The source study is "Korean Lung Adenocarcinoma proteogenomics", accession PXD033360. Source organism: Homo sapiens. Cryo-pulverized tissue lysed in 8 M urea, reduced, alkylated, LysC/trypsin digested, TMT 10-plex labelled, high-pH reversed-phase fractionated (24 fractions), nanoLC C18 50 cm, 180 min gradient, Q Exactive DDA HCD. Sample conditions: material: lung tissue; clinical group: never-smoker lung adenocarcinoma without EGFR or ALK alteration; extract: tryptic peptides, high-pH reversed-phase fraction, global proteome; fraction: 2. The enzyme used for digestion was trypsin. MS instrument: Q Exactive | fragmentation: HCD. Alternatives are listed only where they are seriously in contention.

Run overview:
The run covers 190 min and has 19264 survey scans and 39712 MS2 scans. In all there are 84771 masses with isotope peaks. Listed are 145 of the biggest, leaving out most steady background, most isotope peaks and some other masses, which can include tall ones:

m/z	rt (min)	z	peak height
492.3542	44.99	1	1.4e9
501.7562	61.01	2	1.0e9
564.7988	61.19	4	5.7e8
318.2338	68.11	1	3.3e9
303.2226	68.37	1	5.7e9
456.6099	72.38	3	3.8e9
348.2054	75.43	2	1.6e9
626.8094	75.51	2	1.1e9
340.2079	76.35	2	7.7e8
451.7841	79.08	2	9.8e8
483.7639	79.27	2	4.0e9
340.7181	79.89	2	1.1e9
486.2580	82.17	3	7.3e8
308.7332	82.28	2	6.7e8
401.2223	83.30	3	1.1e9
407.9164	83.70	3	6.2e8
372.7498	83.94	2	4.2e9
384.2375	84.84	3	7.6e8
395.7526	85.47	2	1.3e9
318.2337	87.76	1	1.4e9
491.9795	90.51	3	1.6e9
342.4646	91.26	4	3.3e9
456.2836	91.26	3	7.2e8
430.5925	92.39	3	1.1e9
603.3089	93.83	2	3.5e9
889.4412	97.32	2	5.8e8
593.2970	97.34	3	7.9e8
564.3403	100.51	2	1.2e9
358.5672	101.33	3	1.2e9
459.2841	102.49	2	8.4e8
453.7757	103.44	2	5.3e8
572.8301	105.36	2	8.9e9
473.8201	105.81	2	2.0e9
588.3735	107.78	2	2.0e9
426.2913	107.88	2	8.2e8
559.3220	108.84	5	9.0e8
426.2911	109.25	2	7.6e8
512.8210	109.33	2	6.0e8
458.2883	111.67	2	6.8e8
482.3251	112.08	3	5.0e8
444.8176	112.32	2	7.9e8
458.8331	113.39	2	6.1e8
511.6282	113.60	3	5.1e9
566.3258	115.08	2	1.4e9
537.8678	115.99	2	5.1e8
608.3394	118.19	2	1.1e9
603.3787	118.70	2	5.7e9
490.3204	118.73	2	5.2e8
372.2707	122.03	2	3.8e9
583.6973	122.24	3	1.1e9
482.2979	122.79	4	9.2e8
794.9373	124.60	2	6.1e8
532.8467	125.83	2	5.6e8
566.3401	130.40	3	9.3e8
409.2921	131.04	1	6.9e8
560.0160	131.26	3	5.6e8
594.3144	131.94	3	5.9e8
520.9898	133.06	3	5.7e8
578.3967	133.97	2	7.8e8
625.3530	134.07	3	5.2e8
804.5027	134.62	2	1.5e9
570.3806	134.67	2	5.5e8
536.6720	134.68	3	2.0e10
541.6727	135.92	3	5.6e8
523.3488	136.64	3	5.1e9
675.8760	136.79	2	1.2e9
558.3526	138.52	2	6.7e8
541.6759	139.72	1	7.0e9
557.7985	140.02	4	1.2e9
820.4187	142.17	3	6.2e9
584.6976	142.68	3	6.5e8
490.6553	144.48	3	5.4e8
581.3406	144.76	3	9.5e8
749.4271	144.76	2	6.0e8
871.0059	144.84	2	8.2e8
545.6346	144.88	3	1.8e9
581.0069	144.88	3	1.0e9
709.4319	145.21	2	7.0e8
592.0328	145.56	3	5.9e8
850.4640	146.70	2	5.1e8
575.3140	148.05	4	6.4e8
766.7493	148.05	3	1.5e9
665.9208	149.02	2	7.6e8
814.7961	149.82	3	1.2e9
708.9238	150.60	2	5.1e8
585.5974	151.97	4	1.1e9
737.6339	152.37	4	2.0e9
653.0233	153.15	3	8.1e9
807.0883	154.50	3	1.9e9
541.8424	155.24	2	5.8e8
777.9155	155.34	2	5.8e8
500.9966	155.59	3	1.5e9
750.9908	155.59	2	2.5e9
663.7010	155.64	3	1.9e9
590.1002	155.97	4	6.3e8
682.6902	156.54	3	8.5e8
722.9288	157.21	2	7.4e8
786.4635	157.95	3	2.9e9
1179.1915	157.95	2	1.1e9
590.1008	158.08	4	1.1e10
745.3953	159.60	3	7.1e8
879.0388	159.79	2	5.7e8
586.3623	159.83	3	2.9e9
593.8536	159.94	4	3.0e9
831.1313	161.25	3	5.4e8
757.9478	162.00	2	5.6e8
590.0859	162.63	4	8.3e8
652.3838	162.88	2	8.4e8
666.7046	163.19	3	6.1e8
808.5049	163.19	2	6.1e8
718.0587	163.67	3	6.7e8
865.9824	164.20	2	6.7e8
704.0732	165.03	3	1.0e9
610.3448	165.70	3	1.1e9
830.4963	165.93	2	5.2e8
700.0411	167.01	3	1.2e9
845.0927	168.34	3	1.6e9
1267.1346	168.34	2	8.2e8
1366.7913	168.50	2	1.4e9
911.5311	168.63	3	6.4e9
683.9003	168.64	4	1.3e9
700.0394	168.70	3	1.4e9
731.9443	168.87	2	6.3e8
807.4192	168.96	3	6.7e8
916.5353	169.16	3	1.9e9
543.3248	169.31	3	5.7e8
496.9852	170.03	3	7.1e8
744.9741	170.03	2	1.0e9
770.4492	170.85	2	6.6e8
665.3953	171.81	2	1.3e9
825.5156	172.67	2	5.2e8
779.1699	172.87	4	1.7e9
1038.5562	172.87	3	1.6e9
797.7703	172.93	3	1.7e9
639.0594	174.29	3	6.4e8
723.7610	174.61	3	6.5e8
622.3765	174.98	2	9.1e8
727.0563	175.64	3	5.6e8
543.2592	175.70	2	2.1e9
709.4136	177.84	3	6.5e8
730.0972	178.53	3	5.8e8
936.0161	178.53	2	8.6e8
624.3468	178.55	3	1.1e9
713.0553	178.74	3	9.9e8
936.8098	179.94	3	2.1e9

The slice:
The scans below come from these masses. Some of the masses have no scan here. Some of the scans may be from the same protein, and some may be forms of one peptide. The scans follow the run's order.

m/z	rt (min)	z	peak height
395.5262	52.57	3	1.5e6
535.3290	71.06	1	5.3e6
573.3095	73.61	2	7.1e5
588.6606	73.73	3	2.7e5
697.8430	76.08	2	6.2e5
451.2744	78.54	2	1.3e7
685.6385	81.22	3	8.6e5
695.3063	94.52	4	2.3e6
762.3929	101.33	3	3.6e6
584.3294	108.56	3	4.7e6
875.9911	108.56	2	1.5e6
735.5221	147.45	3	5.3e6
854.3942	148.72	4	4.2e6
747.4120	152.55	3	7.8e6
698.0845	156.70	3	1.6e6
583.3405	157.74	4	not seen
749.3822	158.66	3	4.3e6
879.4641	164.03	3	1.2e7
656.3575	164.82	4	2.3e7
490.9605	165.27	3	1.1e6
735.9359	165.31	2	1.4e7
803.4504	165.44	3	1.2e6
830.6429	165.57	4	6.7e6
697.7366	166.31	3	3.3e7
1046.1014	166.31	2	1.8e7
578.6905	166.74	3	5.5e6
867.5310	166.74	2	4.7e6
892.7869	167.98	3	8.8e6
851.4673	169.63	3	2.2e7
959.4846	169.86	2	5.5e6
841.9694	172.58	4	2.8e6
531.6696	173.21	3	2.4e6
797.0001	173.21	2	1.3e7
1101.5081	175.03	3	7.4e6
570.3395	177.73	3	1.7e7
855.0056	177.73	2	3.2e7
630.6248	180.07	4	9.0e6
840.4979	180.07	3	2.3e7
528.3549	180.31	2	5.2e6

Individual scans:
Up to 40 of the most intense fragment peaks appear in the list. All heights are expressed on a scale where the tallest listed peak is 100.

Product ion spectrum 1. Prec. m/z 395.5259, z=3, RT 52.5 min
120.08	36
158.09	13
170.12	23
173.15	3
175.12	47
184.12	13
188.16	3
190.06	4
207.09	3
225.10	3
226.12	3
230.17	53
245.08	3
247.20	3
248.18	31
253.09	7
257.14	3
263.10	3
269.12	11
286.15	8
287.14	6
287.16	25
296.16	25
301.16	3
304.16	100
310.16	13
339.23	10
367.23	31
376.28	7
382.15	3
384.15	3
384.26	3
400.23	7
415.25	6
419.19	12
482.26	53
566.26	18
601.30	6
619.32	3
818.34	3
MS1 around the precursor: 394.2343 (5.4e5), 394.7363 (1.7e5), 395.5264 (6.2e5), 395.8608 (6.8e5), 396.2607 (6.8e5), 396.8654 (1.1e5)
Match: (+229.16)-HDHFDER
Certainty: very high, 99%
Interpreted peaks:
| m/z | ion |
|---|---|
| 304.16 | y2 |
| 230.17 | whole tag |
| 482.26 | b2 |
| 175.12 | y1 |
| 120.08 | Imm-F |
| 367.23 | b1 |
| 566.26 | y4 |
| 184.12 | b1²⁺ |
| 310.16 | b3²⁺ |
| 158.09 | y1-NH3 |
| 419.19 | y3 |
| 339.23 | a1 |
| 286.15 | y2-H2O |
| 253.09 | internal DH |
| 601.30 | b3-H2O |
| 287.14 | y2-NH3 |
| 245.08 | internal DE |
| 301.16 | b3-H2O²⁺ |
| 263.10 | internal FD |
| 818.34 | y6 |
| 225.10 | internal DH-CO |
| 619.32 | b3 |

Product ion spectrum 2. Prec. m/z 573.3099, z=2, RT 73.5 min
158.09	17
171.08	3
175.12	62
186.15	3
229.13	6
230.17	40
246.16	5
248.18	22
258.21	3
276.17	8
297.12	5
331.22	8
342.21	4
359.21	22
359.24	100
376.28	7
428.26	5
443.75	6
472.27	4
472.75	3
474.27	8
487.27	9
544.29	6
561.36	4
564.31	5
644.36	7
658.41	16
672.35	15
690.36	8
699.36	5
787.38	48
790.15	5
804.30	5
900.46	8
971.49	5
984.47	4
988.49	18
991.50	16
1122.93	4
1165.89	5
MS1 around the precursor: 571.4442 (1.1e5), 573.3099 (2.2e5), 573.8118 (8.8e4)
Match: (+229.16)-EQGQN(+0.98)LAR
Certainty: very high, 99%
Interpreted peaks:
| m/z | ion |
|---|---|
| 359.24 | y3 |
| 175.12 | y1 |
| 787.38 | b5 |
| 230.17 | whole tag |
| 359.21 | b1 |
| 158.09 | y1-NH3 |
| 672.35 | b4 |
| 487.27 | b2 |
| 474.27 | y4 |
| 331.22 | a1 |
| 900.46 | b6 |
| 644.36 | a4 |
| 229.13 | y2-NH3 |
| 544.29 | b3 |
| 564.31 | p-H2O²⁺ |
| 246.16 | y2 |
| 342.21 | y3-NH3 |

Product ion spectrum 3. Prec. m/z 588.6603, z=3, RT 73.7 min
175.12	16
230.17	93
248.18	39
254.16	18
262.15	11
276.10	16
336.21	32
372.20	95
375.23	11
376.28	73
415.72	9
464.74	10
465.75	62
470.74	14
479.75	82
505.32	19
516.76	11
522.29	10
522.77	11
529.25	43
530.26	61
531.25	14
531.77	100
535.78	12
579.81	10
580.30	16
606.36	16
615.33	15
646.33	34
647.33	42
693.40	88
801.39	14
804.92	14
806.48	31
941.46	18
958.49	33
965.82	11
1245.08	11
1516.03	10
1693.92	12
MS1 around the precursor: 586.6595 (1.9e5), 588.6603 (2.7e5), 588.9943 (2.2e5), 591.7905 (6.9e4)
Match: (+229.16)-RN(+0.98)QNSQISTEK(+229.16)
Certainty: low, 45%
Other candidates: (+229.16)-RNQN(+0.98)SQISTEK(+229.16) (low, 40%); (+229.16)-RNQ(+0.98)NSQISTEK(+229.16) (very low, 10%)
The fragments leave the site open.
Interpreted peaks (first sequence):
| m/z | ion |
|---|---|
| 372.20 | b4²⁺ |
| 230.17 | whole tag |
| 693.40 | y4 |
| 479.75 | b6²⁺ |
| 376.28 | y1 |
| 958.49 | b6 |
| 806.48 | y5 |
| 505.32 | y2 |
| 941.46 | b6-NH3 |
| 606.36 | y3 |
| 470.74 | b6-H2O²⁺ |
| 579.81 | b8²⁺ |
| 415.72 | b5²⁺ |

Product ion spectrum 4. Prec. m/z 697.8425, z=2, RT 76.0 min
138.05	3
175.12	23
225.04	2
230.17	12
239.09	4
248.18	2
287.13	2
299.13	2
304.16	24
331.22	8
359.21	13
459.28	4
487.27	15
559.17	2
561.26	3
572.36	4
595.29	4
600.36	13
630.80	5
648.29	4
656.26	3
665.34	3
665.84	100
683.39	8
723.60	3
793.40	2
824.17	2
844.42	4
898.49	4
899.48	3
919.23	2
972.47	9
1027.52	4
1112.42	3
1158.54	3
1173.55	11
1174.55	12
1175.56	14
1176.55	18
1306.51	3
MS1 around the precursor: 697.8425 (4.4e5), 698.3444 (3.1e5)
Match: (+229.16)-EQLM(+15.99)SQEER
Certainty: very high, 99%
Interpreted peaks:
| m/z | ion |
|---|---|
| 665.84 | p-CH4SO²⁺ |
| 304.16 | y2 |
| 175.12 | y1 |
| 487.27 | b2 |
| 359.21 | b1 |
| 600.36 | b3 |
| 230.17 | whole tag |
| 972.47 | y8-CH4SO |
| 331.22 | a1 |
| 683.39 | b4-CH4SO |
| 572.36 | a3 |
| 1027.52 | b7-CH4SO |
| 898.49 | b6-CH4SO |
| 648.29 | y5 |
| 844.42 | y7-CH4SO |
| 459.28 | a2 |
| 561.26 | y4 |
| 287.13 | y2-NH3 |

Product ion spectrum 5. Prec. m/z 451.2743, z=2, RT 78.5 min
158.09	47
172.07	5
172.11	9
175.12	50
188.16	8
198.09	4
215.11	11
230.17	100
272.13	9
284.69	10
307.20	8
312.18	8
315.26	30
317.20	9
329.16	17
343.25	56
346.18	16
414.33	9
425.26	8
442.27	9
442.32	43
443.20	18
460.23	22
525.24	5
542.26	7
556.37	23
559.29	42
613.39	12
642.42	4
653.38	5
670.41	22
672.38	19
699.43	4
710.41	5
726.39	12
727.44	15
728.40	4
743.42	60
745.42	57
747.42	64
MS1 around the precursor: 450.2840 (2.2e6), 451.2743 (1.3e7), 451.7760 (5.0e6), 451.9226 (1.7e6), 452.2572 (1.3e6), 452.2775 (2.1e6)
Match: (+229.16)-LVNGGGR
Certainty: very high, 99%
Interpreted peaks:
| m/z | ion |
|---|---|
| 230.17 | whole tag |
| 343.25 | b1 |
| 175.12 | y1 |
| 158.09 | y1-NH3 |
| 442.32 | b2 |
| 559.29 | y6 |
| 315.26 | a1 |
| 556.37 | b3 |
| 460.23 | y5 |
| 670.41 | b5 |
| 443.20 | y5-NH3 |
| 329.16 | y4-NH3 |
| 346.18 | y4 |
| 613.39 | b4 |
| 215.11 | y2-NH3 |
| 442.27 | p-H2O²⁺ |
| 272.13 | y3-NH3 |
| 414.33 | a2 |
| 542.26 | y6-NH3 |
| 172.07 | internal NG |
| 710.41 | b6-NH3 |
| 653.38 | b5-NH3 |

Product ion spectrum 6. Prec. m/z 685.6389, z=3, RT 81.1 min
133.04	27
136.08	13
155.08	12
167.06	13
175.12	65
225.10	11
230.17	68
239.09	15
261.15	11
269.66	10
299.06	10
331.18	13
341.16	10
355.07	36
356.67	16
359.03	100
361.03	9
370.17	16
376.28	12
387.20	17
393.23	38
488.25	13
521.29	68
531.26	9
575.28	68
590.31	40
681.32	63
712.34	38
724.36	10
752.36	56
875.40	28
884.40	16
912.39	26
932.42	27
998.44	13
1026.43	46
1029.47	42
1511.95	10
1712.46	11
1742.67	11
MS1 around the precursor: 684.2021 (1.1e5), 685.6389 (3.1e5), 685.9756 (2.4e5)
Match: (+229.16)-YQC(+57.02)AC(+57.02)NPGYHSTPDR
Certainty: very high, 99%
Interpreted peaks:
| m/z | ion |
|---|---|
| 521.29 | b2 |
| 230.17 | whole tag |
| 575.28 | y5 |
| 175.12 | y1 |
| 681.32 | b3 |
| 752.36 | b4 |
| 1026.43 | b6 |
| 1029.47 | y9 |
| 393.23 | b1 |
| 712.34 | y6 |
| 875.40 | y7 |
| 133.04 | Imm-C(cam) |
| 932.42 | y8 |
| 912.39 | b5 |
| 387.20 | y3 |
| 370.17 | y3-NH3 |
| 356.67 | y6²⁺ |
| 884.40 | a5 |
| 488.25 | y4 |
| 998.44 | a6 |
| 136.08 | Imm-Y |
| 155.08 | internal PG |
| 225.10 | internal HS |
| 724.36 | a4 |

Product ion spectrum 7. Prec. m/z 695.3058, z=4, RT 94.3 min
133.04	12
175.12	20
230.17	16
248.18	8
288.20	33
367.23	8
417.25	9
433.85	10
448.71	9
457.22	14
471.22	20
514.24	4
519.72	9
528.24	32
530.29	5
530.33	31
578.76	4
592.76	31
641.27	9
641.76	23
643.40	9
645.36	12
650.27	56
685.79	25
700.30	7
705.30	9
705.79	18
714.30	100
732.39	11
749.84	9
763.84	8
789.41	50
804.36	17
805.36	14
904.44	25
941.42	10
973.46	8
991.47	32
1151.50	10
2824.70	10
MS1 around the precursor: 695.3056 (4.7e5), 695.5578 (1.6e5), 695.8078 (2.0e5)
Match: (+229.16)-HYC(+57.02)NHNEDAGVTC(+57.02)SDGSDLELR
Certainty: very high, 99%
Interpreted peaks:
| m/z | ion |
|---|---|
| 714.30 | b10²⁺ |
| 650.27 | b8²⁺ |
| 789.41 | y7 |
| 288.20 | y2 |
| 991.47 | y9 |
| 528.24 | b6²⁺ |
| 530.33 | y4 |
| 592.76 | b7²⁺ |
| 685.79 | b9²⁺ |
| 904.44 | y8 |
| 641.76 | b8-NH3²⁺ |
| 175.12 | y1 |
| 471.22 | b5²⁺ |
| 705.79 | b10-NH3²⁺ |
| 804.36 | b4 |
| 230.17 | whole tag |
| 805.36 | b12-H2O²⁺ |
| 645.36 | y5 |
| 133.04 | Imm-C(cam) |
| 732.39 | y6 |
| 433.85 | b8³⁺ |
| 941.42 | b5 |
| 1151.50 | y10 |
| 417.25 | y3 |
| 641.27 | b8-H2O²⁺ |
| 519.72 | b6-NH3²⁺ |
| 705.30 | b10-H2O²⁺ |
| 367.23 | b1 |
| 973.46 | y9-H2O |
| 763.84 | b11²⁺ |
| 530.29 | b2 |

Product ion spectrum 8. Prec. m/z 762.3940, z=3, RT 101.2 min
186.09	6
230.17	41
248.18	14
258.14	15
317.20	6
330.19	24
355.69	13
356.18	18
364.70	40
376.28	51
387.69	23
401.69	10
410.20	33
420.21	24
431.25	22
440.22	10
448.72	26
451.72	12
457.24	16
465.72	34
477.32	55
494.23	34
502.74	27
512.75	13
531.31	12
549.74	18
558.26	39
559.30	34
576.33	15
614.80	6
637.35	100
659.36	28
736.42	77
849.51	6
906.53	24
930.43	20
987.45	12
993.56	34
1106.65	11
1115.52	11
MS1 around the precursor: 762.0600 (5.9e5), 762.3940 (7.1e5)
Match: (+229.16)-SNQM(+15.99)C(+57.02)QGQLSGIVC(+57.02)TK(+229.16)
Certainty: high, 90%
Interpreted peaks:
| m/z | ion |
|---|---|
| 637.35 | y3 |
| 736.42 | y4 |
| 477.32 | y2 |
| 376.28 | y1 |
| 230.17 | whole tag |
| 993.56 | y7 |
| 559.30 | b3 |
| 906.53 | y6 |
| 431.25 | b2 |
| 930.43 | b6-CH4SO |
| 258.14 | internal LSG |
| 531.31 | a3 |
| 987.45 | b7-CH4SO |
| 1106.65 | y8 |
| 1115.52 | b8-CH4SO |
| 186.09 | internal QG |
| 849.51 | y5 |
| 317.20 | b1 |

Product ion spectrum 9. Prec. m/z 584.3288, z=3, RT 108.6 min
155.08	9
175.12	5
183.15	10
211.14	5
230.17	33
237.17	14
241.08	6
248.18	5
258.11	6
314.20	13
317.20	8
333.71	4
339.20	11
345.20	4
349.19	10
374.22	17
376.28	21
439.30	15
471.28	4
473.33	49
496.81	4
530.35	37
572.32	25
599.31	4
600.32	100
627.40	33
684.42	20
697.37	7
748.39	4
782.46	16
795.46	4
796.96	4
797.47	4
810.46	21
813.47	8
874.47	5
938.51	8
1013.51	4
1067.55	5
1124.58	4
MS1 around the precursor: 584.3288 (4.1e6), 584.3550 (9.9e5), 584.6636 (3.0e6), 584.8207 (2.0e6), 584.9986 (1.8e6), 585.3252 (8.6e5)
Match: (+229.16)-SGPEPLQEGPGPK(+229.16)
Certainty: very high, 99%
Interpreted peaks:
| m/z | ion |
|---|---|
| 600.32 | b4 |
| 473.33 | y2 |
| 530.35 | y3 |
| 230.17 | whole tag |
| 627.40 | y4 |
| 572.32 | a4 |
| 810.46 | b6 |
| 376.28 | y1 |
| 684.42 | y5 |
| 374.22 | b2 |
| 782.46 | a6 |
| 237.17 | y2²⁺ |
| 314.20 | y4²⁺ |
| 339.20 | internal PLQ |
| 183.15 | internal PL-CO |
| 155.08 | internal GP |
| 317.20 | b1 |
| 938.51 | b7 |
| 813.47 | y6 |
| 697.37 | b5 |
| 258.11 | internal QE |
| 1067.55 | b8 |
| 211.14 | internal PL |
| 795.46 | y6-H2O |
| 471.28 | b3 |
| 1124.58 | b9 |

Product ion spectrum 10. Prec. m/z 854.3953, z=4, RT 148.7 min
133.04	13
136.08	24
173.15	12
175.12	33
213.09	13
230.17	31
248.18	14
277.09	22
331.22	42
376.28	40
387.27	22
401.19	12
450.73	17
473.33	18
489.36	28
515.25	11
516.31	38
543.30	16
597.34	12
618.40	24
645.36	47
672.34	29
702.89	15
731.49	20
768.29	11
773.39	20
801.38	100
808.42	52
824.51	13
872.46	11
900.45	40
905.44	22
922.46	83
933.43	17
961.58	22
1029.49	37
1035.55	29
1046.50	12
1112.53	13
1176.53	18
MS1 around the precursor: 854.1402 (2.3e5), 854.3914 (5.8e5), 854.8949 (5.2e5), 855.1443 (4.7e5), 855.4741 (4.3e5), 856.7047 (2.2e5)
Match: (+229.16)-M(+15.99)TEEEVEM(+15.99)LVAGHEDSNGC(+57.02)INYEELVR
Certainty: high, 90%
Interpreted peaks:
| m/z | ion |
|---|---|
| 801.38 | b5-CH4SO |
| 922.46 | y7 |
| 808.42 | y6 |
| 645.36 | y5 |
| 900.45 | b6-CH4SO |
| 516.31 | y4 |
| 1029.49 | b7-CH4SO |
| 175.12 | y1 |
| 230.17 | whole tag |
| 672.34 | b4-CH4SO |
| 1035.55 | y8 |
| 136.08 | Imm-Y |
| 905.44 | y7-NH3 |
| 387.27 | y3 |
| 1176.53 | b8-CH4SO |
| 543.30 | b3-CH4SO |
| 133.04 | Imm-C(cam) |

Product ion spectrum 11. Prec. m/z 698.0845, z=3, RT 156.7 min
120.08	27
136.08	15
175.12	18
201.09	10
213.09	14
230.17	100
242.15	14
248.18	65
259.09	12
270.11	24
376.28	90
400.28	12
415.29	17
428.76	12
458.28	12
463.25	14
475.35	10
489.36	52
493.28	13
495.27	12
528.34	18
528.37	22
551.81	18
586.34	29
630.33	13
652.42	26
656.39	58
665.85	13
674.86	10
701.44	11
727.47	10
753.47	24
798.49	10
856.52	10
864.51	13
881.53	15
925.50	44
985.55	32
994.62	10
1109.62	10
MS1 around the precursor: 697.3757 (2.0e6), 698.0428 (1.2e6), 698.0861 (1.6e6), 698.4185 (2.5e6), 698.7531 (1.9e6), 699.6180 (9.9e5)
Match: K(+229.16)GIQAEEILQTYLK(+229.16)
Certainty: high, 90%
Other candidates: (+229.16)-KGIQAEEILQTYLK(+229.16) (very low, 10%)
The fragments leave the site open.
Interpreted peaks (first sequence):
| m/z | ion |
|---|---|
| 230.17 | whole tag |
| 376.28 | y1 |
| 489.36 | y2 |
| 985.55 | b7 |
| 652.42 | y3 |
| 753.47 | y4 |
| 528.37 | b3 |
| 415.29 | b2 |
| 136.08 | Imm-Y |
| 881.53 | y5 |
| 493.28 | b7²⁺ |
| 864.51 | y5-NH3 |
| 428.76 | b6²⁺ |
| 727.47 | b5 |
| 856.52 | b6 |
| 994.62 | y6 |

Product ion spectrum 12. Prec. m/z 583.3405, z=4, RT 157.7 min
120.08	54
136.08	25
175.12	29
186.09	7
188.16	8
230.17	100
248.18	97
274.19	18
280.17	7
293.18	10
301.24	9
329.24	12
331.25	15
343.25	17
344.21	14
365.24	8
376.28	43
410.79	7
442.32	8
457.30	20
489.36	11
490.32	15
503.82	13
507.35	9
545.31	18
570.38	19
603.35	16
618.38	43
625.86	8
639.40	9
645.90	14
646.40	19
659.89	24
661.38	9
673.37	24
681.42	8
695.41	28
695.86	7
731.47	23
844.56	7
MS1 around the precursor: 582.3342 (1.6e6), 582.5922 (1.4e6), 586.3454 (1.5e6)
Match: (+229.16)-IFQILYAN(+0.98)EGESK(+229.16)K(+229.16) at M+2
Certainty: high, 90%
Interpreted peaks:
| m/z | ion |
|---|---|
| 230.17 | whole tag |
| 120.08 | Imm-F |
| 618.38 | b3 |
| 376.28 | y1 |
| 136.08 | Imm-Y |
| 731.47 | b4 |
| 343.25 | b1 |
| 490.32 | b2 |
| 503.82 | y5²⁺ |
| 844.56 | b5 |
| 410.79 | y3²⁺ |

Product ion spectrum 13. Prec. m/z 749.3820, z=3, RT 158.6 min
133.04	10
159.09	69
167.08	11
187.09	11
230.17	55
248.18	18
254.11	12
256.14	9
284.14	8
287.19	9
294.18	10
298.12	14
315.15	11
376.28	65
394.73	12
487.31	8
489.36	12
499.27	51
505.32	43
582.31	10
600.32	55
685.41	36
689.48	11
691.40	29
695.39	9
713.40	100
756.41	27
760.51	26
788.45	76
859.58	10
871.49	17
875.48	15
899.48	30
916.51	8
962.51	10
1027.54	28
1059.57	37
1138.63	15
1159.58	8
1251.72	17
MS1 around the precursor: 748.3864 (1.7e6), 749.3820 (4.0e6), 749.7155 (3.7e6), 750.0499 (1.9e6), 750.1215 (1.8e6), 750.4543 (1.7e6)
Match: (+229.16)-GPDTLWQC(+57.02)PSSPWEK(+229.16)
Certainty: very high, 99%
Interpreted peaks:
| m/z | ion |
|---|---|
| 713.40 | b5 |
| 788.45 | y4 |
| 159.09 | Imm-W |
| 376.28 | y1 |
| 600.32 | b4 |
| 230.17 | whole tag |
| 499.27 | b3 |
| 505.32 | y2 |
| 1059.57 | y7 |
| 685.41 | a5 |
| 899.48 | b6 |
| 691.40 | y3 |
| 1027.54 | b7 |
| 871.49 | a6 |
| 875.48 | y5 |
| 394.73 | y4²⁺ |
| 315.15 | internal WQ |
| 133.04 | Imm-C(cam) |
| 582.31 | b4-H2O |
| 962.51 | y6 |
| 695.39 | b5-H2O |
| 287.19 | b1 |
| 256.14 | internal PW-CO |
| 284.14 | internal PW |
| 487.31 | y2-H2O |

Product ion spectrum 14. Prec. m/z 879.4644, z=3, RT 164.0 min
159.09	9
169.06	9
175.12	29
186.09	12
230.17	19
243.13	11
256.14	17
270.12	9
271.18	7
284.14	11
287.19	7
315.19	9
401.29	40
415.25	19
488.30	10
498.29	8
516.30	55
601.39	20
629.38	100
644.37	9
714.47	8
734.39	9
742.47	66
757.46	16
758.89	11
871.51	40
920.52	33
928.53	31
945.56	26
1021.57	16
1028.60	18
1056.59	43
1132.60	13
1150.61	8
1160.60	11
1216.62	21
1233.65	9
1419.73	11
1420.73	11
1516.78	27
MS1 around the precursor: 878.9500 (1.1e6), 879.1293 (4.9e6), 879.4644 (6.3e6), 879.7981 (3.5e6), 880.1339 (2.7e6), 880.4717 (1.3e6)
Match: (+229.16)-GQTLLEGQPWM(+15.99)ETYLQDILR
Certainty: high, 90%
Interpreted peaks:
| m/z | ion |
|---|---|
| 629.38 | b4 |
| 742.47 | b5 |
| 516.30 | b3 |
| 1056.59 | b8 |
| 871.51 | b6 |
| 401.29 | y3 |
| 920.52 | y7 |
| 928.53 | b7 |
| 175.12 | y1 |
| 1516.78 | y12-CH4SO |
| 601.39 | a4 |
| 415.25 | b2 |
| 230.17 | whole tag |
| 1028.60 | a8 |
| 256.14 | internal PW-CO |
| 1021.57 | y8 |
| 757.46 | y6 |
| 1132.60 | y9-H2O |
| 186.09 | internal GQ |
| 243.13 | internal LE |
| 1420.73 | y11-CH4SO M+1 |
| 284.14 | internal PW |
| 1419.73 | y11-CH4SO |
| 488.30 | a3 |
| 644.37 | y5 |
| 1233.65 | y10-CH4SO |
| 159.09 | Imm-W |
| 1150.61 | y9 |
| 714.47 | a5 |
| 498.29 | b3-H2O |
| 271.18 | y2-NH3 |
| 287.19 | b1 |

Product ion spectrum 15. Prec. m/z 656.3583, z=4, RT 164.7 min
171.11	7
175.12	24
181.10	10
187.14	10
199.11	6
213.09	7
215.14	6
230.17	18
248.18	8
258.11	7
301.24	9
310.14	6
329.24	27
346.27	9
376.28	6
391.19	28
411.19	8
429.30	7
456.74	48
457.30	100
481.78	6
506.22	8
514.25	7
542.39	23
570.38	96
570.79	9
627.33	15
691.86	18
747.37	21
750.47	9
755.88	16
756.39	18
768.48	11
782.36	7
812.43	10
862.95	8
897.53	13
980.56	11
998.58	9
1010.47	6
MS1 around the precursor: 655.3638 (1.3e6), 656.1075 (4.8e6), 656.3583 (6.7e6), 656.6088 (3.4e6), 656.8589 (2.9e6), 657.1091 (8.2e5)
Match: (+229.16)-VQLPTETLQELLDLHRDSER at M+1
Certainty: very high, 98%
Interpreted peaks:
| m/z | ion |
|---|---|
| 457.30 | b2 |
| 570.38 | b3 |
| 456.74 | y7²⁺ |
| 391.19 | y3 |
| 329.24 | b1 |
| 175.12 | y1 |
| 542.39 | a3 |
| 747.37 | y12-NH3²⁺ |
| 691.86 | y11²⁺ |
| 230.17 | whole tag |
| 756.39 | y12²⁺ M+1 |
| 755.88 | y12²⁺ |
| 627.33 | y10²⁺ |
| 897.53 | b6 |
| 768.48 | b5 |
| 181.10 | internal PT-H2O |
| 187.14 | internal TL-CO |
| 812.43 | y13²⁺ |
| 750.47 | b5-H2O |
| 301.24 | a1 |
| 570.79 | y9²⁺ |
| 998.58 | b7 |
| 506.22 | y4 |
| 862.95 | y14²⁺ |
| 429.30 | a2 |
| 514.25 | y8²⁺ |
| 782.36 | y6-NH3 |
| 171.11 | internal PT-CO |
| 258.11 | internal QE |
| 199.11 | internal PT |
| 1010.47 | y8-NH3 |
| 215.14 | internal TL |

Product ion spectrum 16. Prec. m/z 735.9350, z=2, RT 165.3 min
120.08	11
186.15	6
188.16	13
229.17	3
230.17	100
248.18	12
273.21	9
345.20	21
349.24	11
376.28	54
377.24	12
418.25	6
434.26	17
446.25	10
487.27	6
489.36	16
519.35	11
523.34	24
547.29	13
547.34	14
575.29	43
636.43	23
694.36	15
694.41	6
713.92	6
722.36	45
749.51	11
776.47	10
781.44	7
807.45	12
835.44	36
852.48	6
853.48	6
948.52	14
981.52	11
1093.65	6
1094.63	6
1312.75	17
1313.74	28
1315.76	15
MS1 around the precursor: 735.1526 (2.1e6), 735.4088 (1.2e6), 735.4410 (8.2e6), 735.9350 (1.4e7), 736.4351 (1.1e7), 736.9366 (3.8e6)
Match: (+229.16)-DTEFILFK(+229.16)
Certainty: very high, 99%
Interpreted peaks:
| m/z | ion |
|---|---|
| 230.17 | whole tag |
| 376.28 | y1 |
| 722.36 | b4 |
| 575.29 | b3 |
| 835.44 | b5 |
| 523.34 | y2 |
| 636.43 | y3 |
| 345.20 | b1 |
| 694.36 | a4 |
| 948.52 | b6 |
| 547.29 | a3 |
| 807.45 | a5 |
| 120.08 | Imm-F |
| 749.51 | y4 |
| 446.25 | b2 |
| 418.25 | a2 |

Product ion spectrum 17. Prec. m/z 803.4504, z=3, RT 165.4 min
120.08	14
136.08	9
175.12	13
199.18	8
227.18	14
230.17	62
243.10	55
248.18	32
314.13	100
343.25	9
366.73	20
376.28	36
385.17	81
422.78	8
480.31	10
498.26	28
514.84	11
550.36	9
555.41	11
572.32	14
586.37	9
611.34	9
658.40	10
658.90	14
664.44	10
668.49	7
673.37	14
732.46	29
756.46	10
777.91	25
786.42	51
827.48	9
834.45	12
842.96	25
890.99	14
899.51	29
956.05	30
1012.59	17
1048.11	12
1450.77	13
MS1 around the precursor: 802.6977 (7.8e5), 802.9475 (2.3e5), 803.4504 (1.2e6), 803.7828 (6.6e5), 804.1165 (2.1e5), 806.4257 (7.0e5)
Match: (+42.01)-AEAALLLLPEAAAERDAREK(+229.16)
Certainty: very high, 99%
Interpreted peaks:
| m/z | ion |
|---|---|
| 314.13 | b3 |
| 385.17 | b4 |
| 230.17 | whole tag |
| 243.10 | b2 |
| 786.42 | y12²⁺ |
| 376.28 | y1 |
| 956.05 | y15²⁺ |
| 899.51 | y14²⁺ |
| 732.46 | y4 |
| 498.26 | b5 |
| 842.96 | y13²⁺ |
| 777.91 | y12-NH3²⁺ |
| 366.73 | y4²⁺ |
| 1012.59 | y16²⁺ |
| 673.37 | y10²⁺ |
| 227.18 | internal LL |
| 890.99 | y14-NH3²⁺ |
| 834.45 | y13-NH3²⁺ |
| 1048.11 | y17²⁺ |
| 611.34 | b6 |
| 199.18 | internal LL-CO |

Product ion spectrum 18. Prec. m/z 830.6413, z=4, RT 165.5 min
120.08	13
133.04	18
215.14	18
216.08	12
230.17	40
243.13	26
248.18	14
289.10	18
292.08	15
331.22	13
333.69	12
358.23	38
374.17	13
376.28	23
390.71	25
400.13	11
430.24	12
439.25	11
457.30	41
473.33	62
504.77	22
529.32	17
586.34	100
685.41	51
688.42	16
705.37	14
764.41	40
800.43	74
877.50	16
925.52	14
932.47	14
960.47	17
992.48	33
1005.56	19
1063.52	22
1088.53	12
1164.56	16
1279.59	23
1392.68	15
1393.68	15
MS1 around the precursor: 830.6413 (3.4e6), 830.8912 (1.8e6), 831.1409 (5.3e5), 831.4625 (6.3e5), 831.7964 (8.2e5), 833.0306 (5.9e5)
Match: (+229.16)-QVEVDC(+57.02)QQC(+57.02)MLEILDTAGTEQFTAM(+15.99)R at M+1
Certainty: moderate, 70%
Other candidates: (+229.16)-QVEVDC(+57.02)QQC(+57.02)M(+15.99)LEILDTAGTEQFTAMR at M+1 (very low, 20%)
The fragments leave the site open.
Interpreted peaks (first sequence):
| m/z | ion |
|---|---|
| 586.34 | b3 |
| 800.43 | b5 |
| 685.41 | b4 |
| 457.30 | b2 |
| 230.17 | whole tag |
| 358.23 | b1 |
| 992.48 | y9-CH4SO |
| 1279.59 | y12-CH4SO |
| 1063.52 | y10-CH4SO |
| 133.04 | Imm-C(cam) |
| 960.47 | b6 |
| 1164.56 | y11-CH4SO |
| 1393.68 | y13-CH4SO M+1 |
| 1392.68 | y13-CH4SO |
| 705.37 | y6-CH4SO |
| 932.47 | a6 |
| 120.08 | Imm-F |
| 374.17 | internal MLE |
| 1088.53 | b7 |
| 430.24 | y4-CH4SO |

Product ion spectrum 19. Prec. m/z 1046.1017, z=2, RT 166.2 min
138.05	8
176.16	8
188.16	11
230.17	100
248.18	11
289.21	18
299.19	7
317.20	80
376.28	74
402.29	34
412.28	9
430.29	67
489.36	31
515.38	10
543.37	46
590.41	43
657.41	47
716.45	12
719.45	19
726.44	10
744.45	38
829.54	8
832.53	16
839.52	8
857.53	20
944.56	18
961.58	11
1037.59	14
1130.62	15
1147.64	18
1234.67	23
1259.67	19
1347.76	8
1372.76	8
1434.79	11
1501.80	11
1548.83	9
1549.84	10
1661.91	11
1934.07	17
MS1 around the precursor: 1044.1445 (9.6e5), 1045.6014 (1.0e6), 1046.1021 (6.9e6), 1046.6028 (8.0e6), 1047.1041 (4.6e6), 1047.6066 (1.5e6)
Match: (+229.16)-SILNSLSGEELETLK(+229.16)
Certainty: very high, 99%
Interpreted peaks:
| m/z | ion |
|---|---|
| 230.17 | whole tag |
| 317.20 | b1 |
| 376.28 | y1 |
| 430.29 | b2 |
| 657.41 | b4 |
| 543.37 | b3 |
| 590.41 | y3 |
| 744.45 | b5 |
| 402.29 | a2 |
| 489.36 | y2 |
| 1234.67 | y9 |
| 857.53 | b6 |
| 719.45 | y4 |
| 1259.67 | b10 |
| 289.21 | a1 |
| 1147.64 | y8 |
| 944.56 | b7 |
| 832.53 | y5 |
| 1130.62 | b9 |
| 1037.59 | p-NH3²⁺ |
| 716.45 | a5 |
| 1434.79 | y11 |
| 1501.80 | b12 |
| 1661.91 | y13 |
| 961.58 | y6 |
| 1549.84 | y12 M+1 |
| 515.38 | a3 |
| 726.44 | b5-H2O |
| 412.28 | b2-H2O |
| 1548.83 | y12 |
| 829.54 | a6 |
| 839.52 | b6-H2O |
| 1347.76 | y10 |
| 1372.76 | b11 |

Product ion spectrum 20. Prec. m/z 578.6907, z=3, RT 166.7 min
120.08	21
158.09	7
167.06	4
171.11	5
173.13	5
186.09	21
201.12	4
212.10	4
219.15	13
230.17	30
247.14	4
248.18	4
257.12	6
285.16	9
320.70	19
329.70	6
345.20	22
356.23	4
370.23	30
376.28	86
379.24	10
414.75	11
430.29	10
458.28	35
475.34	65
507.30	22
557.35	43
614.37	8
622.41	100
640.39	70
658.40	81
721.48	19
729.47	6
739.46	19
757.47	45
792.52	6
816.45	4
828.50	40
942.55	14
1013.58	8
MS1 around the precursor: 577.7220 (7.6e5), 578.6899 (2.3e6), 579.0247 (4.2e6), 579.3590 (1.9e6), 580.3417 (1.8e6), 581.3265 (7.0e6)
Match: (+229.16)-DIVTVANAVFVK(+229.16)
Certainty: very high, 99%
Interpreted peaks:
| m/z | ion |
|---|---|
| 622.41 | y3 |
| 376.28 | y1 |
| 658.40 | b4 |
| 640.39 | b4-H2O |
| 475.34 | y2 |
| 757.47 | b5 |
| 557.35 | b3 |
| 828.50 | b6 |
| 458.28 | b2 |
| 230.17 | whole tag |
| 345.20 | b1 |
| 120.08 | Imm-F |
| 186.09 | internal AN |
| 739.46 | b5-H2O |
| 721.48 | y4 |
| 942.55 | b7 |
| 219.15 | internal VF-CO |
| 430.29 | a2 |
| 285.16 | internal VAN |
| 1013.58 | b8 |
| 158.09 | internal AN-CO |
| 257.12 | internal ANA |
| 729.47 | a5 |
| 792.52 | y5 |
| 173.13 | internal VT-CO |
| 171.11 | internal VA |
| 247.14 | internal VF |
| 201.12 | internal VT |

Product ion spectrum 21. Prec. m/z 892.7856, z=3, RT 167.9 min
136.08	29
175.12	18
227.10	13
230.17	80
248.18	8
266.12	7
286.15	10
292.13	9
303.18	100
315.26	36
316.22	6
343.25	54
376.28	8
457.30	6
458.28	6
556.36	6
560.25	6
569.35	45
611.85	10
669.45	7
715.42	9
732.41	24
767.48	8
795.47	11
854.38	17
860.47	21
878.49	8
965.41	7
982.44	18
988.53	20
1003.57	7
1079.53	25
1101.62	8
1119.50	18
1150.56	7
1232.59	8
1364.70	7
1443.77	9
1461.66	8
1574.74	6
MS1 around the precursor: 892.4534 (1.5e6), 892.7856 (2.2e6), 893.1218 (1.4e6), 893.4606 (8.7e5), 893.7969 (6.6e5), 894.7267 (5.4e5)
Match: (+229.16)-IPEYQQLLNDIHQC(+57.02)YLDQR at M+1
Certainty: very high, 99%
Interpreted peaks:
| m/z | ion |
|---|---|
| 303.18 | y2 |
| 230.17 | whole tag |
| 343.25 | b1 |
| 569.35 | b3 |
| 315.26 | a1 |
| 136.08 | Imm-Y |
| 732.41 | b4 |
| 860.47 | b5 |
| 988.53 | b6 |
| 982.44 | y7 |
| 1119.50 | y8 |
| 175.12 | y1 |
| 854.38 | y6 |
| 227.10 | internal PE |
| 286.15 | y2-NH3 |
| 292.13 | internal YQ |
| 1443.77 | b10 |
| 1101.62 | b7 |
| 1461.66 | y11 |
| 1232.59 | y9 |
| 965.41 | y7-NH3 |
| 266.12 | internal HQ |
| 1574.74 | y12 |
| 560.25 | y8²⁺ |

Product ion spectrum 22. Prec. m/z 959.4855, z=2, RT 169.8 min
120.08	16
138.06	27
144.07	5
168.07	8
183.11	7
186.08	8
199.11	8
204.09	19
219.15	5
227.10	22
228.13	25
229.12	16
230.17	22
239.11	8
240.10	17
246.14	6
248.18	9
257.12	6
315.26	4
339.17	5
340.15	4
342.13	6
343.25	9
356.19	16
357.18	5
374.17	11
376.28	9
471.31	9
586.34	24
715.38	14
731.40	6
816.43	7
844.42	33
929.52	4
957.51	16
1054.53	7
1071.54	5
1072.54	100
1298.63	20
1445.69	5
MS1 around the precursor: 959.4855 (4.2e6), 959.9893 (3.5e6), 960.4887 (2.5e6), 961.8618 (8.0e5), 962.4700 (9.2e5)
Match: (+229.16)-LQDEELDPEFVQQV
Certainty: very high, 99%
Interpreted peaks:
| m/z | ion |
|---|---|
| 1072.54 | b7 |
| 844.42 | b5 |
| 228.13 | y2-H2O |
| 586.34 | b3 |
| 230.17 | whole tag |
| 227.10 | internal PE |
| 1298.63 | b9 |
| 120.08 | Imm-F |
| 957.51 | b6 |
| 229.12 | y2-NH3 |
| 356.19 | y3-H2O |
| 715.38 | b4 |
| 374.17 | internal PEF |
| 471.31 | b2 |
| 343.25 | b1 |
| 199.11 | internal PE-CO |
| 1054.53 | b7-H2O |
| 816.43 | a5 |
| 257.12 | internal QQ |
| 246.14 | y2 |
| 342.13 | internal DPE |
| 1445.69 | b10 |
| 357.18 | y3-NH3 |
| 315.26 | a1 |
| 929.52 | a6 |

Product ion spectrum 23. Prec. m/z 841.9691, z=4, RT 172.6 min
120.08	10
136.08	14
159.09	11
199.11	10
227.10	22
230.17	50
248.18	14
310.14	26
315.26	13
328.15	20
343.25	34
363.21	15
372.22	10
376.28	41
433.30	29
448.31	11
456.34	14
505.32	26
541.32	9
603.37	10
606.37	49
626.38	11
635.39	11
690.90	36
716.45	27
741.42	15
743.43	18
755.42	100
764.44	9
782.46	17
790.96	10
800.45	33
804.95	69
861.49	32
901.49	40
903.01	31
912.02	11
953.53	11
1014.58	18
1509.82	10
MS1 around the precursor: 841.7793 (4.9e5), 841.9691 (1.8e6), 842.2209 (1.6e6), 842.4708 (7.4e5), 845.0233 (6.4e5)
Match: (+229.16)-LWRVPAEGLEEVLTTPETVLTGHTEK(+229.16) at M+1
Certainty: very high, 99%
Interpreted peaks:
| m/z | ion |
|---|---|
| 755.42 | b11²⁺ |
| 804.95 | b12²⁺ |
| 230.17 | whole tag |
| 606.37 | y3 |
| 376.28 | y1 |
| 901.49 | y6 |
| 690.90 | b10²⁺ |
| 343.25 | b1 |
| 800.45 | y5 |
| 861.49 | b13²⁺ |
| 903.01 | b14-H2O²⁺ |
| 310.14 | internal TPE-H2O |
| 505.32 | y2 |
| 227.10 | internal PE |
| 328.15 | internal TPE |
| 1014.58 | y7 |
| 743.43 | y4 |
| 363.21 | y4-H2O²⁺ |
| 315.26 | a1 |
| 912.02 | b14²⁺ |
| 159.09 | Imm-W |
| 626.38 | b9²⁺ |
| 953.53 | b15-H2O²⁺ |
| 1509.82 | b11 |
| 372.22 | y4²⁺ |
| 199.11 | internal TP |
| 541.32 | b7²⁺ |

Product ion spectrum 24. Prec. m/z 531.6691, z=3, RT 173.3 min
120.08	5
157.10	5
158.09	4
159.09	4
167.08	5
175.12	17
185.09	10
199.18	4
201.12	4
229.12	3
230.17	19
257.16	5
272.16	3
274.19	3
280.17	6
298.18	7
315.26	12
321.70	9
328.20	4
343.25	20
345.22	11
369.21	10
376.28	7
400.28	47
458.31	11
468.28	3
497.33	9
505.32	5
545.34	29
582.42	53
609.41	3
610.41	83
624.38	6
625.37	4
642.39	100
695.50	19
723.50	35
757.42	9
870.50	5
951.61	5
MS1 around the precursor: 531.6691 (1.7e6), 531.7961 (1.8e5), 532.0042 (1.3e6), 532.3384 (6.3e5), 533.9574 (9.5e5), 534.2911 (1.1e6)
Match: (+229.16)-LGPLLLDPSLAVR
Certainty: very high, 99%
Interpreted peaks:
| m/z | ion |
|---|---|
| 642.39 | y6 |
| 610.41 | b4 |
| 582.42 | a4 |
| 400.28 | b2 |
| 723.50 | b5 |
| 545.34 | y5 |
| 343.25 | b1 |
| 230.17 | whole tag |
| 695.50 | a5 |
| 175.12 | y1 |
| 315.26 | a1 |
| 458.31 | y4 |
| 345.22 | y3 |
| 369.21 | internal PSLA |
| 185.09 | internal PS |
| 321.70 | y6²⁺ |
| 497.33 | b3 |
| 757.42 | y7 |
| 298.18 | internal PSL |
| 280.17 | internal PSL-H2O |
| 624.38 | y6-H2O |
| 157.10 | internal PS-CO |
| 167.08 | internal PS-H2O |
| 870.50 | y8 |
| 951.61 | b7 |
| 257.16 | y2-NH3 |
| 328.20 | y3-NH3 |
| 201.12 | internal SL |
| 158.09 | y1-NH3 |
| 625.37 | y6-NH3 |
| 274.19 | y2 |
| 272.16 | internal SLA |
| 229.12 | internal LD |
| 468.28 | internal PSLAV |

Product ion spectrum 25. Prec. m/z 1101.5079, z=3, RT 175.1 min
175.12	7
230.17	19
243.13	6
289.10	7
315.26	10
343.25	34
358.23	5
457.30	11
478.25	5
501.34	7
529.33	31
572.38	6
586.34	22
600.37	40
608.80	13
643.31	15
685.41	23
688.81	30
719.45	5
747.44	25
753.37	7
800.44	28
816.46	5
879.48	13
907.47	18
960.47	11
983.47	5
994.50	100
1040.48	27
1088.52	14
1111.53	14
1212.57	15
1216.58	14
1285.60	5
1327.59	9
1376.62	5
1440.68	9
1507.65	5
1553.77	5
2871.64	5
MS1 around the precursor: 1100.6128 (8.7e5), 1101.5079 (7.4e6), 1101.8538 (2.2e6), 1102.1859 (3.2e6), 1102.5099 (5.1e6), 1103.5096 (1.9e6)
Match: (+229.16)-QVEVDC(+57.02)QQC(+57.02)MLEILDTAGTEQFTAMR
Certainty: high, 90%
Interpreted peaks:
| m/z | ion |
|---|---|
| 800.44 | b5 |
| 1040.48 | y9 |
| 685.41 | b4 |
| 586.34 | b3 |
| 230.17 | whole tag |
| 1212.57 | y11 |
| 1216.58 | b8 |
| 1111.53 | y10 |
| 1088.52 | b7 |
| 960.47 | b6 |
| 457.30 | b2 |
| 1327.59 | y12 |
| 1440.68 | y13 |
| 753.37 | y6 |
| 175.12 | y1 |
| 358.23 | b1 |
| 478.25 | y4 |
| 1507.65 | b10 |
| 1553.77 | y14 |
| 983.47 | y8 |
| 1376.62 | b9 |

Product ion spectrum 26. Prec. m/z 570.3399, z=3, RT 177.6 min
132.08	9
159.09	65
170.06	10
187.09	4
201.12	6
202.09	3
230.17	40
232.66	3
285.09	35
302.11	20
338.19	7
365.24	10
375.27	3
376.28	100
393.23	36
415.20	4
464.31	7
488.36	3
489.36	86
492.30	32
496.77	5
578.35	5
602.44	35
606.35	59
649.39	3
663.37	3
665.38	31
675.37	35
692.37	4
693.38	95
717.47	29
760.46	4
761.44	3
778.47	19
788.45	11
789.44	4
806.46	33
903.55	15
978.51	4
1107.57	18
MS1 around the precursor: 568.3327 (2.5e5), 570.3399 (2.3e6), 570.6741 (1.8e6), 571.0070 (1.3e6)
Match: (+229.16)-YVNSIWDLLK(+229.16)
Certainty: very high, 99%
Interpreted peaks:
| m/z | ion |
|---|---|
| 376.28 | y1 |
| 693.38 | b4 |
| 489.36 | y2 |
| 159.09 | Imm-W |
| 606.35 | b3 |
| 230.17 | whole tag |
| 393.23 | b1 |
| 675.37 | b4-H2O |
| 602.44 | y3 |
| 806.46 | b5 |
| 492.30 | b2 |
| 665.38 | a4 |
| 717.47 | y4 |
| 302.11 | internal WD |
| 778.47 | a5 |
| 1107.57 | b7 |
| 903.55 | y5 |
| 788.45 | b5-H2O |
| 365.24 | a1 |
| 464.31 | a2 |
| 201.12 | internal SI |
| 578.35 | a3 |
| 415.20 | internal IWD |
| 789.44 | b5-NH3 |

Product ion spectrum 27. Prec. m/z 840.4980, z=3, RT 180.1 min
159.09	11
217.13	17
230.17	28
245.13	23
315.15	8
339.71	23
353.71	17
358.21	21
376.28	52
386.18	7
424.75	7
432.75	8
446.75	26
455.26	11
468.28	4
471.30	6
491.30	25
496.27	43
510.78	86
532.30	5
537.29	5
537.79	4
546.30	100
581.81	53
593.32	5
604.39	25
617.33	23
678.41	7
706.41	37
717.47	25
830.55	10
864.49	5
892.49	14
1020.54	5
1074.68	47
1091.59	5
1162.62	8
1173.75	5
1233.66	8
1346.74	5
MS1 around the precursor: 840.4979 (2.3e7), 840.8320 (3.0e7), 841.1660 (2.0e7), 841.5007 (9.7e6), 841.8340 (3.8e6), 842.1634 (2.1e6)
Match: (+229.16)-EHPLWQAAAIVPFLLLDK(+229.16)
Certainty: very high, 99%
Interpreted peaks:
| m/z | ion |
|---|---|
| 546.30 | b7²⁺ |
| 510.78 | b6²⁺ |
| 581.81 | b8²⁺ |
| 376.28 | y1 |
| 1074.68 | y7 |
| 496.27 | b2 |
| 706.41 | b4 |
| 230.17 | whole tag |
| 446.75 | b5²⁺ |
| 604.39 | y3 |
| 491.30 | y2 |
| 717.47 | y4 |
| 617.33 | b9²⁺ |
| 245.13 | internal PF |
| 358.21 | internal PFL |
| 217.13 | internal PF-CO |
| 353.71 | b4²⁺ |
| 892.49 | b5 |
| 159.09 | Imm-W |
| 830.55 | y5 |
| 315.15 | internal WQ |
| 1233.66 | b9 |
| 1162.62 | b8 |
| 386.18 | internal WQA |
| 678.41 | a4 |
| 471.30 | internal PFLL |
| 593.32 | b3 |
| 1020.54 | b6 |
| 1346.74 | b10 |
| 1173.75 | y8 |
| 864.49 | a5 |
| 1091.59 | b7 |
| 537.29 | b7-H2O²⁺ |
| 468.28 | a2 |
| 537.79 | b7-NH3²⁺ |

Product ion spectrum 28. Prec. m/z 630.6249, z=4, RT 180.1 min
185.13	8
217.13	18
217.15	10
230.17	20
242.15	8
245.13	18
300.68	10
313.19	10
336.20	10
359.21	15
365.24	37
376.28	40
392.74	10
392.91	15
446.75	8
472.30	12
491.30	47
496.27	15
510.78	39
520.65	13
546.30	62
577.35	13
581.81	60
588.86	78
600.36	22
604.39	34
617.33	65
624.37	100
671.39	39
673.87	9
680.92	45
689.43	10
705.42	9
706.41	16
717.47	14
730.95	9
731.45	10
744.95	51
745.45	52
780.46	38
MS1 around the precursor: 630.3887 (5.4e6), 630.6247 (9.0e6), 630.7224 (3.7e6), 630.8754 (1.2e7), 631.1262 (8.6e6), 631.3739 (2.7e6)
Same neutral mass as scan 27, at another charge and at about the same time. Shared peaks include scan 27's b6²⁺, b7²⁺, b8²⁺, b9²⁺, y1, y2, y3 and y4.
Match: (+229.16)-EHPLWQAAAIVPFLLLDK(+229.16)
Certainty: very high, 99%
Interpreted peaks:
| m/z | ion |
|---|---|
| 617.33 | b9²⁺ |
| 546.30 | b7²⁺ |
| 581.81 | b8²⁺ |
| 491.30 | y2 |
| 376.28 | y1 |
| 510.78 | b6²⁺ |
| 604.39 | y3 |
| 230.17 | whole tag |
| 706.41 | b4 |
| 496.27 | b2 |
| 359.21 | b1 |
| 717.47 | y4 |
| 673.87 | b10²⁺ |
| 446.75 | b5²⁺ |

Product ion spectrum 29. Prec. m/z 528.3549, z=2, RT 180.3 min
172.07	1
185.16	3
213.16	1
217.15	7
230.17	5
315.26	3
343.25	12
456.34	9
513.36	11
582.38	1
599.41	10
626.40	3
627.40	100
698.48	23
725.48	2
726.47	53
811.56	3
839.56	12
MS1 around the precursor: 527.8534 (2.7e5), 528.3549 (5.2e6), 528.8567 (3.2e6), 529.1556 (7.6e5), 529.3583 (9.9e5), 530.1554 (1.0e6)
Match: (+229.16)-LLGNVLVV
Certainty: very high, 99%
Interpreted peaks:
| m/z | ion |
|---|---|
| 627.40 | b4 |
| 726.47 | b5 |
| 698.48 | a5 |
| 343.25 | b1 |
| 839.56 | b6 |
| 513.36 | b3 |
| 599.41 | a4 |
| 456.34 | b2 |
| 217.15 | y2 |
| 230.17 | whole tag |
| 185.16 | internal VL-CO |
| 315.26 | a1 |
| 811.56 | a6 |
| 213.16 | internal VL |
| 172.07 | internal GN |

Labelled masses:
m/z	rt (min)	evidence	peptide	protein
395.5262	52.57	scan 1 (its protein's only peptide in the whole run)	(+229.16)-HDHFDER	LMTK2 (rests on one peptide)
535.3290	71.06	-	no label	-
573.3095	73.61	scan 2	(+229.16)-EQGQN(+0.98)LAR	RAP1A (or a close relative)
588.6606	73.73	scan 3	(+229.16)-RN(+0.98)QNSQISTEK(+229.16) (site uncertain)	ROCK2
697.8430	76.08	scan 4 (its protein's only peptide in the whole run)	(+229.16)-EQLM(+15.99)SQEER	GNL1 (rests on one peptide)
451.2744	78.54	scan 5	(+229.16)-LVNGGGR	CD163
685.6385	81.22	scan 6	(+229.16)-YQC(+57.02)AC(+57.02)NPGYHSTPDR	FBN1
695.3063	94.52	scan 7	(+229.16)-HYC(+57.02)NHNEDAGVTC(+57.02)SDGSDLELR	CD163
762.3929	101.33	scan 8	(+229.16)-SNQM(+15.99)C(+57.02)QGQLSGIVC(+57.02)TK(+229.16)	FBN1
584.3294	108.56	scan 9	(+229.16)-SGPEPLQEGPGPK(+229.16)	CORO7 (or a close relative)
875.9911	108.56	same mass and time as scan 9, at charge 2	(+229.16)-SGPEPLQEGPGPK(+229.16)	CORO7 (or a close relative)
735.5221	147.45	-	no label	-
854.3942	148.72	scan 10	(+229.16)-M(+15.99)TEEEVEM(+15.99)LVAGHEDSNGC(+57.02)INYEELVR	a variant or close relative of MYL6
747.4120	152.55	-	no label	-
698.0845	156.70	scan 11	K(+229.16)GIQAEEILQTYLK(+229.16) (site uncertain)	GBP1 (or a close relative)
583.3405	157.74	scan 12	(+229.16)-IFQILYAN(+0.98)EGESK(+229.16)K(+229.16) at M+2	ROCK2
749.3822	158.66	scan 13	(+229.16)-GPDTLWQC(+57.02)PSSPWEK(+229.16)	CD163
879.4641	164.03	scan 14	(+229.16)-GQTLLEGQPWM(+15.99)ETYLQDILR	COL6A6
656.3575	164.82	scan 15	(+229.16)-VQLPTETLQELLDLHRDSER at M+1	GBP1 (or a close relative)
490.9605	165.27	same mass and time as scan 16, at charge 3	(+229.16)-DTEFILFK(+229.16)	COG3
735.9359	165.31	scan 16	(+229.16)-DTEFILFK(+229.16)	COG3
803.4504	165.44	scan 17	(+42.01)-AEAALLLLPEAAAERDAREK(+229.16)	COG3
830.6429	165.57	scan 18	(+229.16)-QVEVDC(+57.02)QQC(+57.02)MLEILDTAGTEQFTAM(+15.99)R at M+1 (site uncertain)	RAP1A
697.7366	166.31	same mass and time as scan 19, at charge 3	(+229.16)-SILNSLSGEELETLK(+229.16)	FAM114A2
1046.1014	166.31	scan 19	(+229.16)-SILNSLSGEELETLK(+229.16)	FAM114A2
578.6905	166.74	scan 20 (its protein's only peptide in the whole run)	(+229.16)-DIVTVANAVFVK(+229.16)	SERPINE2 (rests on one peptide)
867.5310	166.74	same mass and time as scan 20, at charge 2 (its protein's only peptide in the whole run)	(+229.16)-DIVTVANAVFVK(+229.16)	SERPINE2 (rests on one peptide)
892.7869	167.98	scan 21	(+229.16)-IPEYQQLLNDIHQC(+57.02)YLDQR at M+1	COG3
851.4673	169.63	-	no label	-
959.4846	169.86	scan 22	(+229.16)-LQDEELDPEFVQQV	GBP1 (or a close relative)
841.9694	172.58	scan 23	(+229.16)-LWRVPAEGLEEVLTTPETVLTGHTEK(+229.16) at M+1	CORO7 (or a close relative)
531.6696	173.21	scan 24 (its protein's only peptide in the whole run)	(+229.16)-LGPLLLDPSLAVR	HEATR3 (rests on one peptide)
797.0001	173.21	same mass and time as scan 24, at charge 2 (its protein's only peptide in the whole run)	(+229.16)-LGPLLLDPSLAVR	HEATR3 (rests on one peptide)
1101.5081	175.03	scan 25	(+229.16)-QVEVDC(+57.02)QQC(+57.02)MLEILDTAGTEQFTAMR	RAP1A
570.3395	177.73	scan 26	(+229.16)-YVNSIWDLLK(+229.16)	CUL3
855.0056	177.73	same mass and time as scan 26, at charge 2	(+229.16)-YVNSIWDLLK(+229.16)	CUL3
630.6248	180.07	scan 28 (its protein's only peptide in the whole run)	(+229.16)-EHPLWQAAAIVPFLLLDK(+229.16)	TOR4A (rests on one peptide)
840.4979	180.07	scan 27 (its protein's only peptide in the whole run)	(+229.16)-EHPLWQAAAIVPFLLLDK(+229.16)	TOR4A (rests on one peptide)
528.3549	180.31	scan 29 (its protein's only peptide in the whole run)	(+229.16)-LLGNVLVV	Hemoglobin fetal subunit beta (P02081) of Bos taurus (or a close relative), a contaminant (rests on one peptide)

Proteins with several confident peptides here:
- Scans 2, 18 and 25: 2 peptides of Ras-related protein Rap-1A (RAP1A, P62834). These scans cover residues 43-68 and 129-136 of its 184 residues. 1 of the peptides could also come from a close relative.
- Scans 3 and 12: 2 peptides of Rho-associated protein kinase 2 (ROCK2, O75116). These scans cover residues 546-556 and 1227-1240 of its 1388 residues.
- Scans 5, 7 and 13: 3 peptides of Scavenger receptor cysteine-rich type 1 protein M130 (CD163, Q86VB7). These scans cover residues 353-374, 721-727 and 898-912 of its 1156 residues.
- Scans 6 and 8: 2 peptides of Fibrillin-1 (FBN1, P35555). These scans cover residues 191-206 and 1178-1192 of its 2871 residues.
- Scans 9 and 23: 2 peptides of Isoform 3 of Coronin-7 (CORO7, P57737-3). These scans cover residues 571-596 and 668-680 of its 1048 residues. Each could also come from a close relative.
- Scans 11, 15 and 22: 3 peptides of Guanylate-binding protein 1 (GBP1, P32455). These scans cover residues 253-266, 343-362 and 453-466 of its 592 residues. Each could also come from a close relative.
- Scans 16, 17 and 21: 3 peptides of Conserved oligomeric Golgi complex subunit 3 (COG3, Q96JB2). These scans cover residues 2-21, 321-339 and 776-783 of its 828 residues.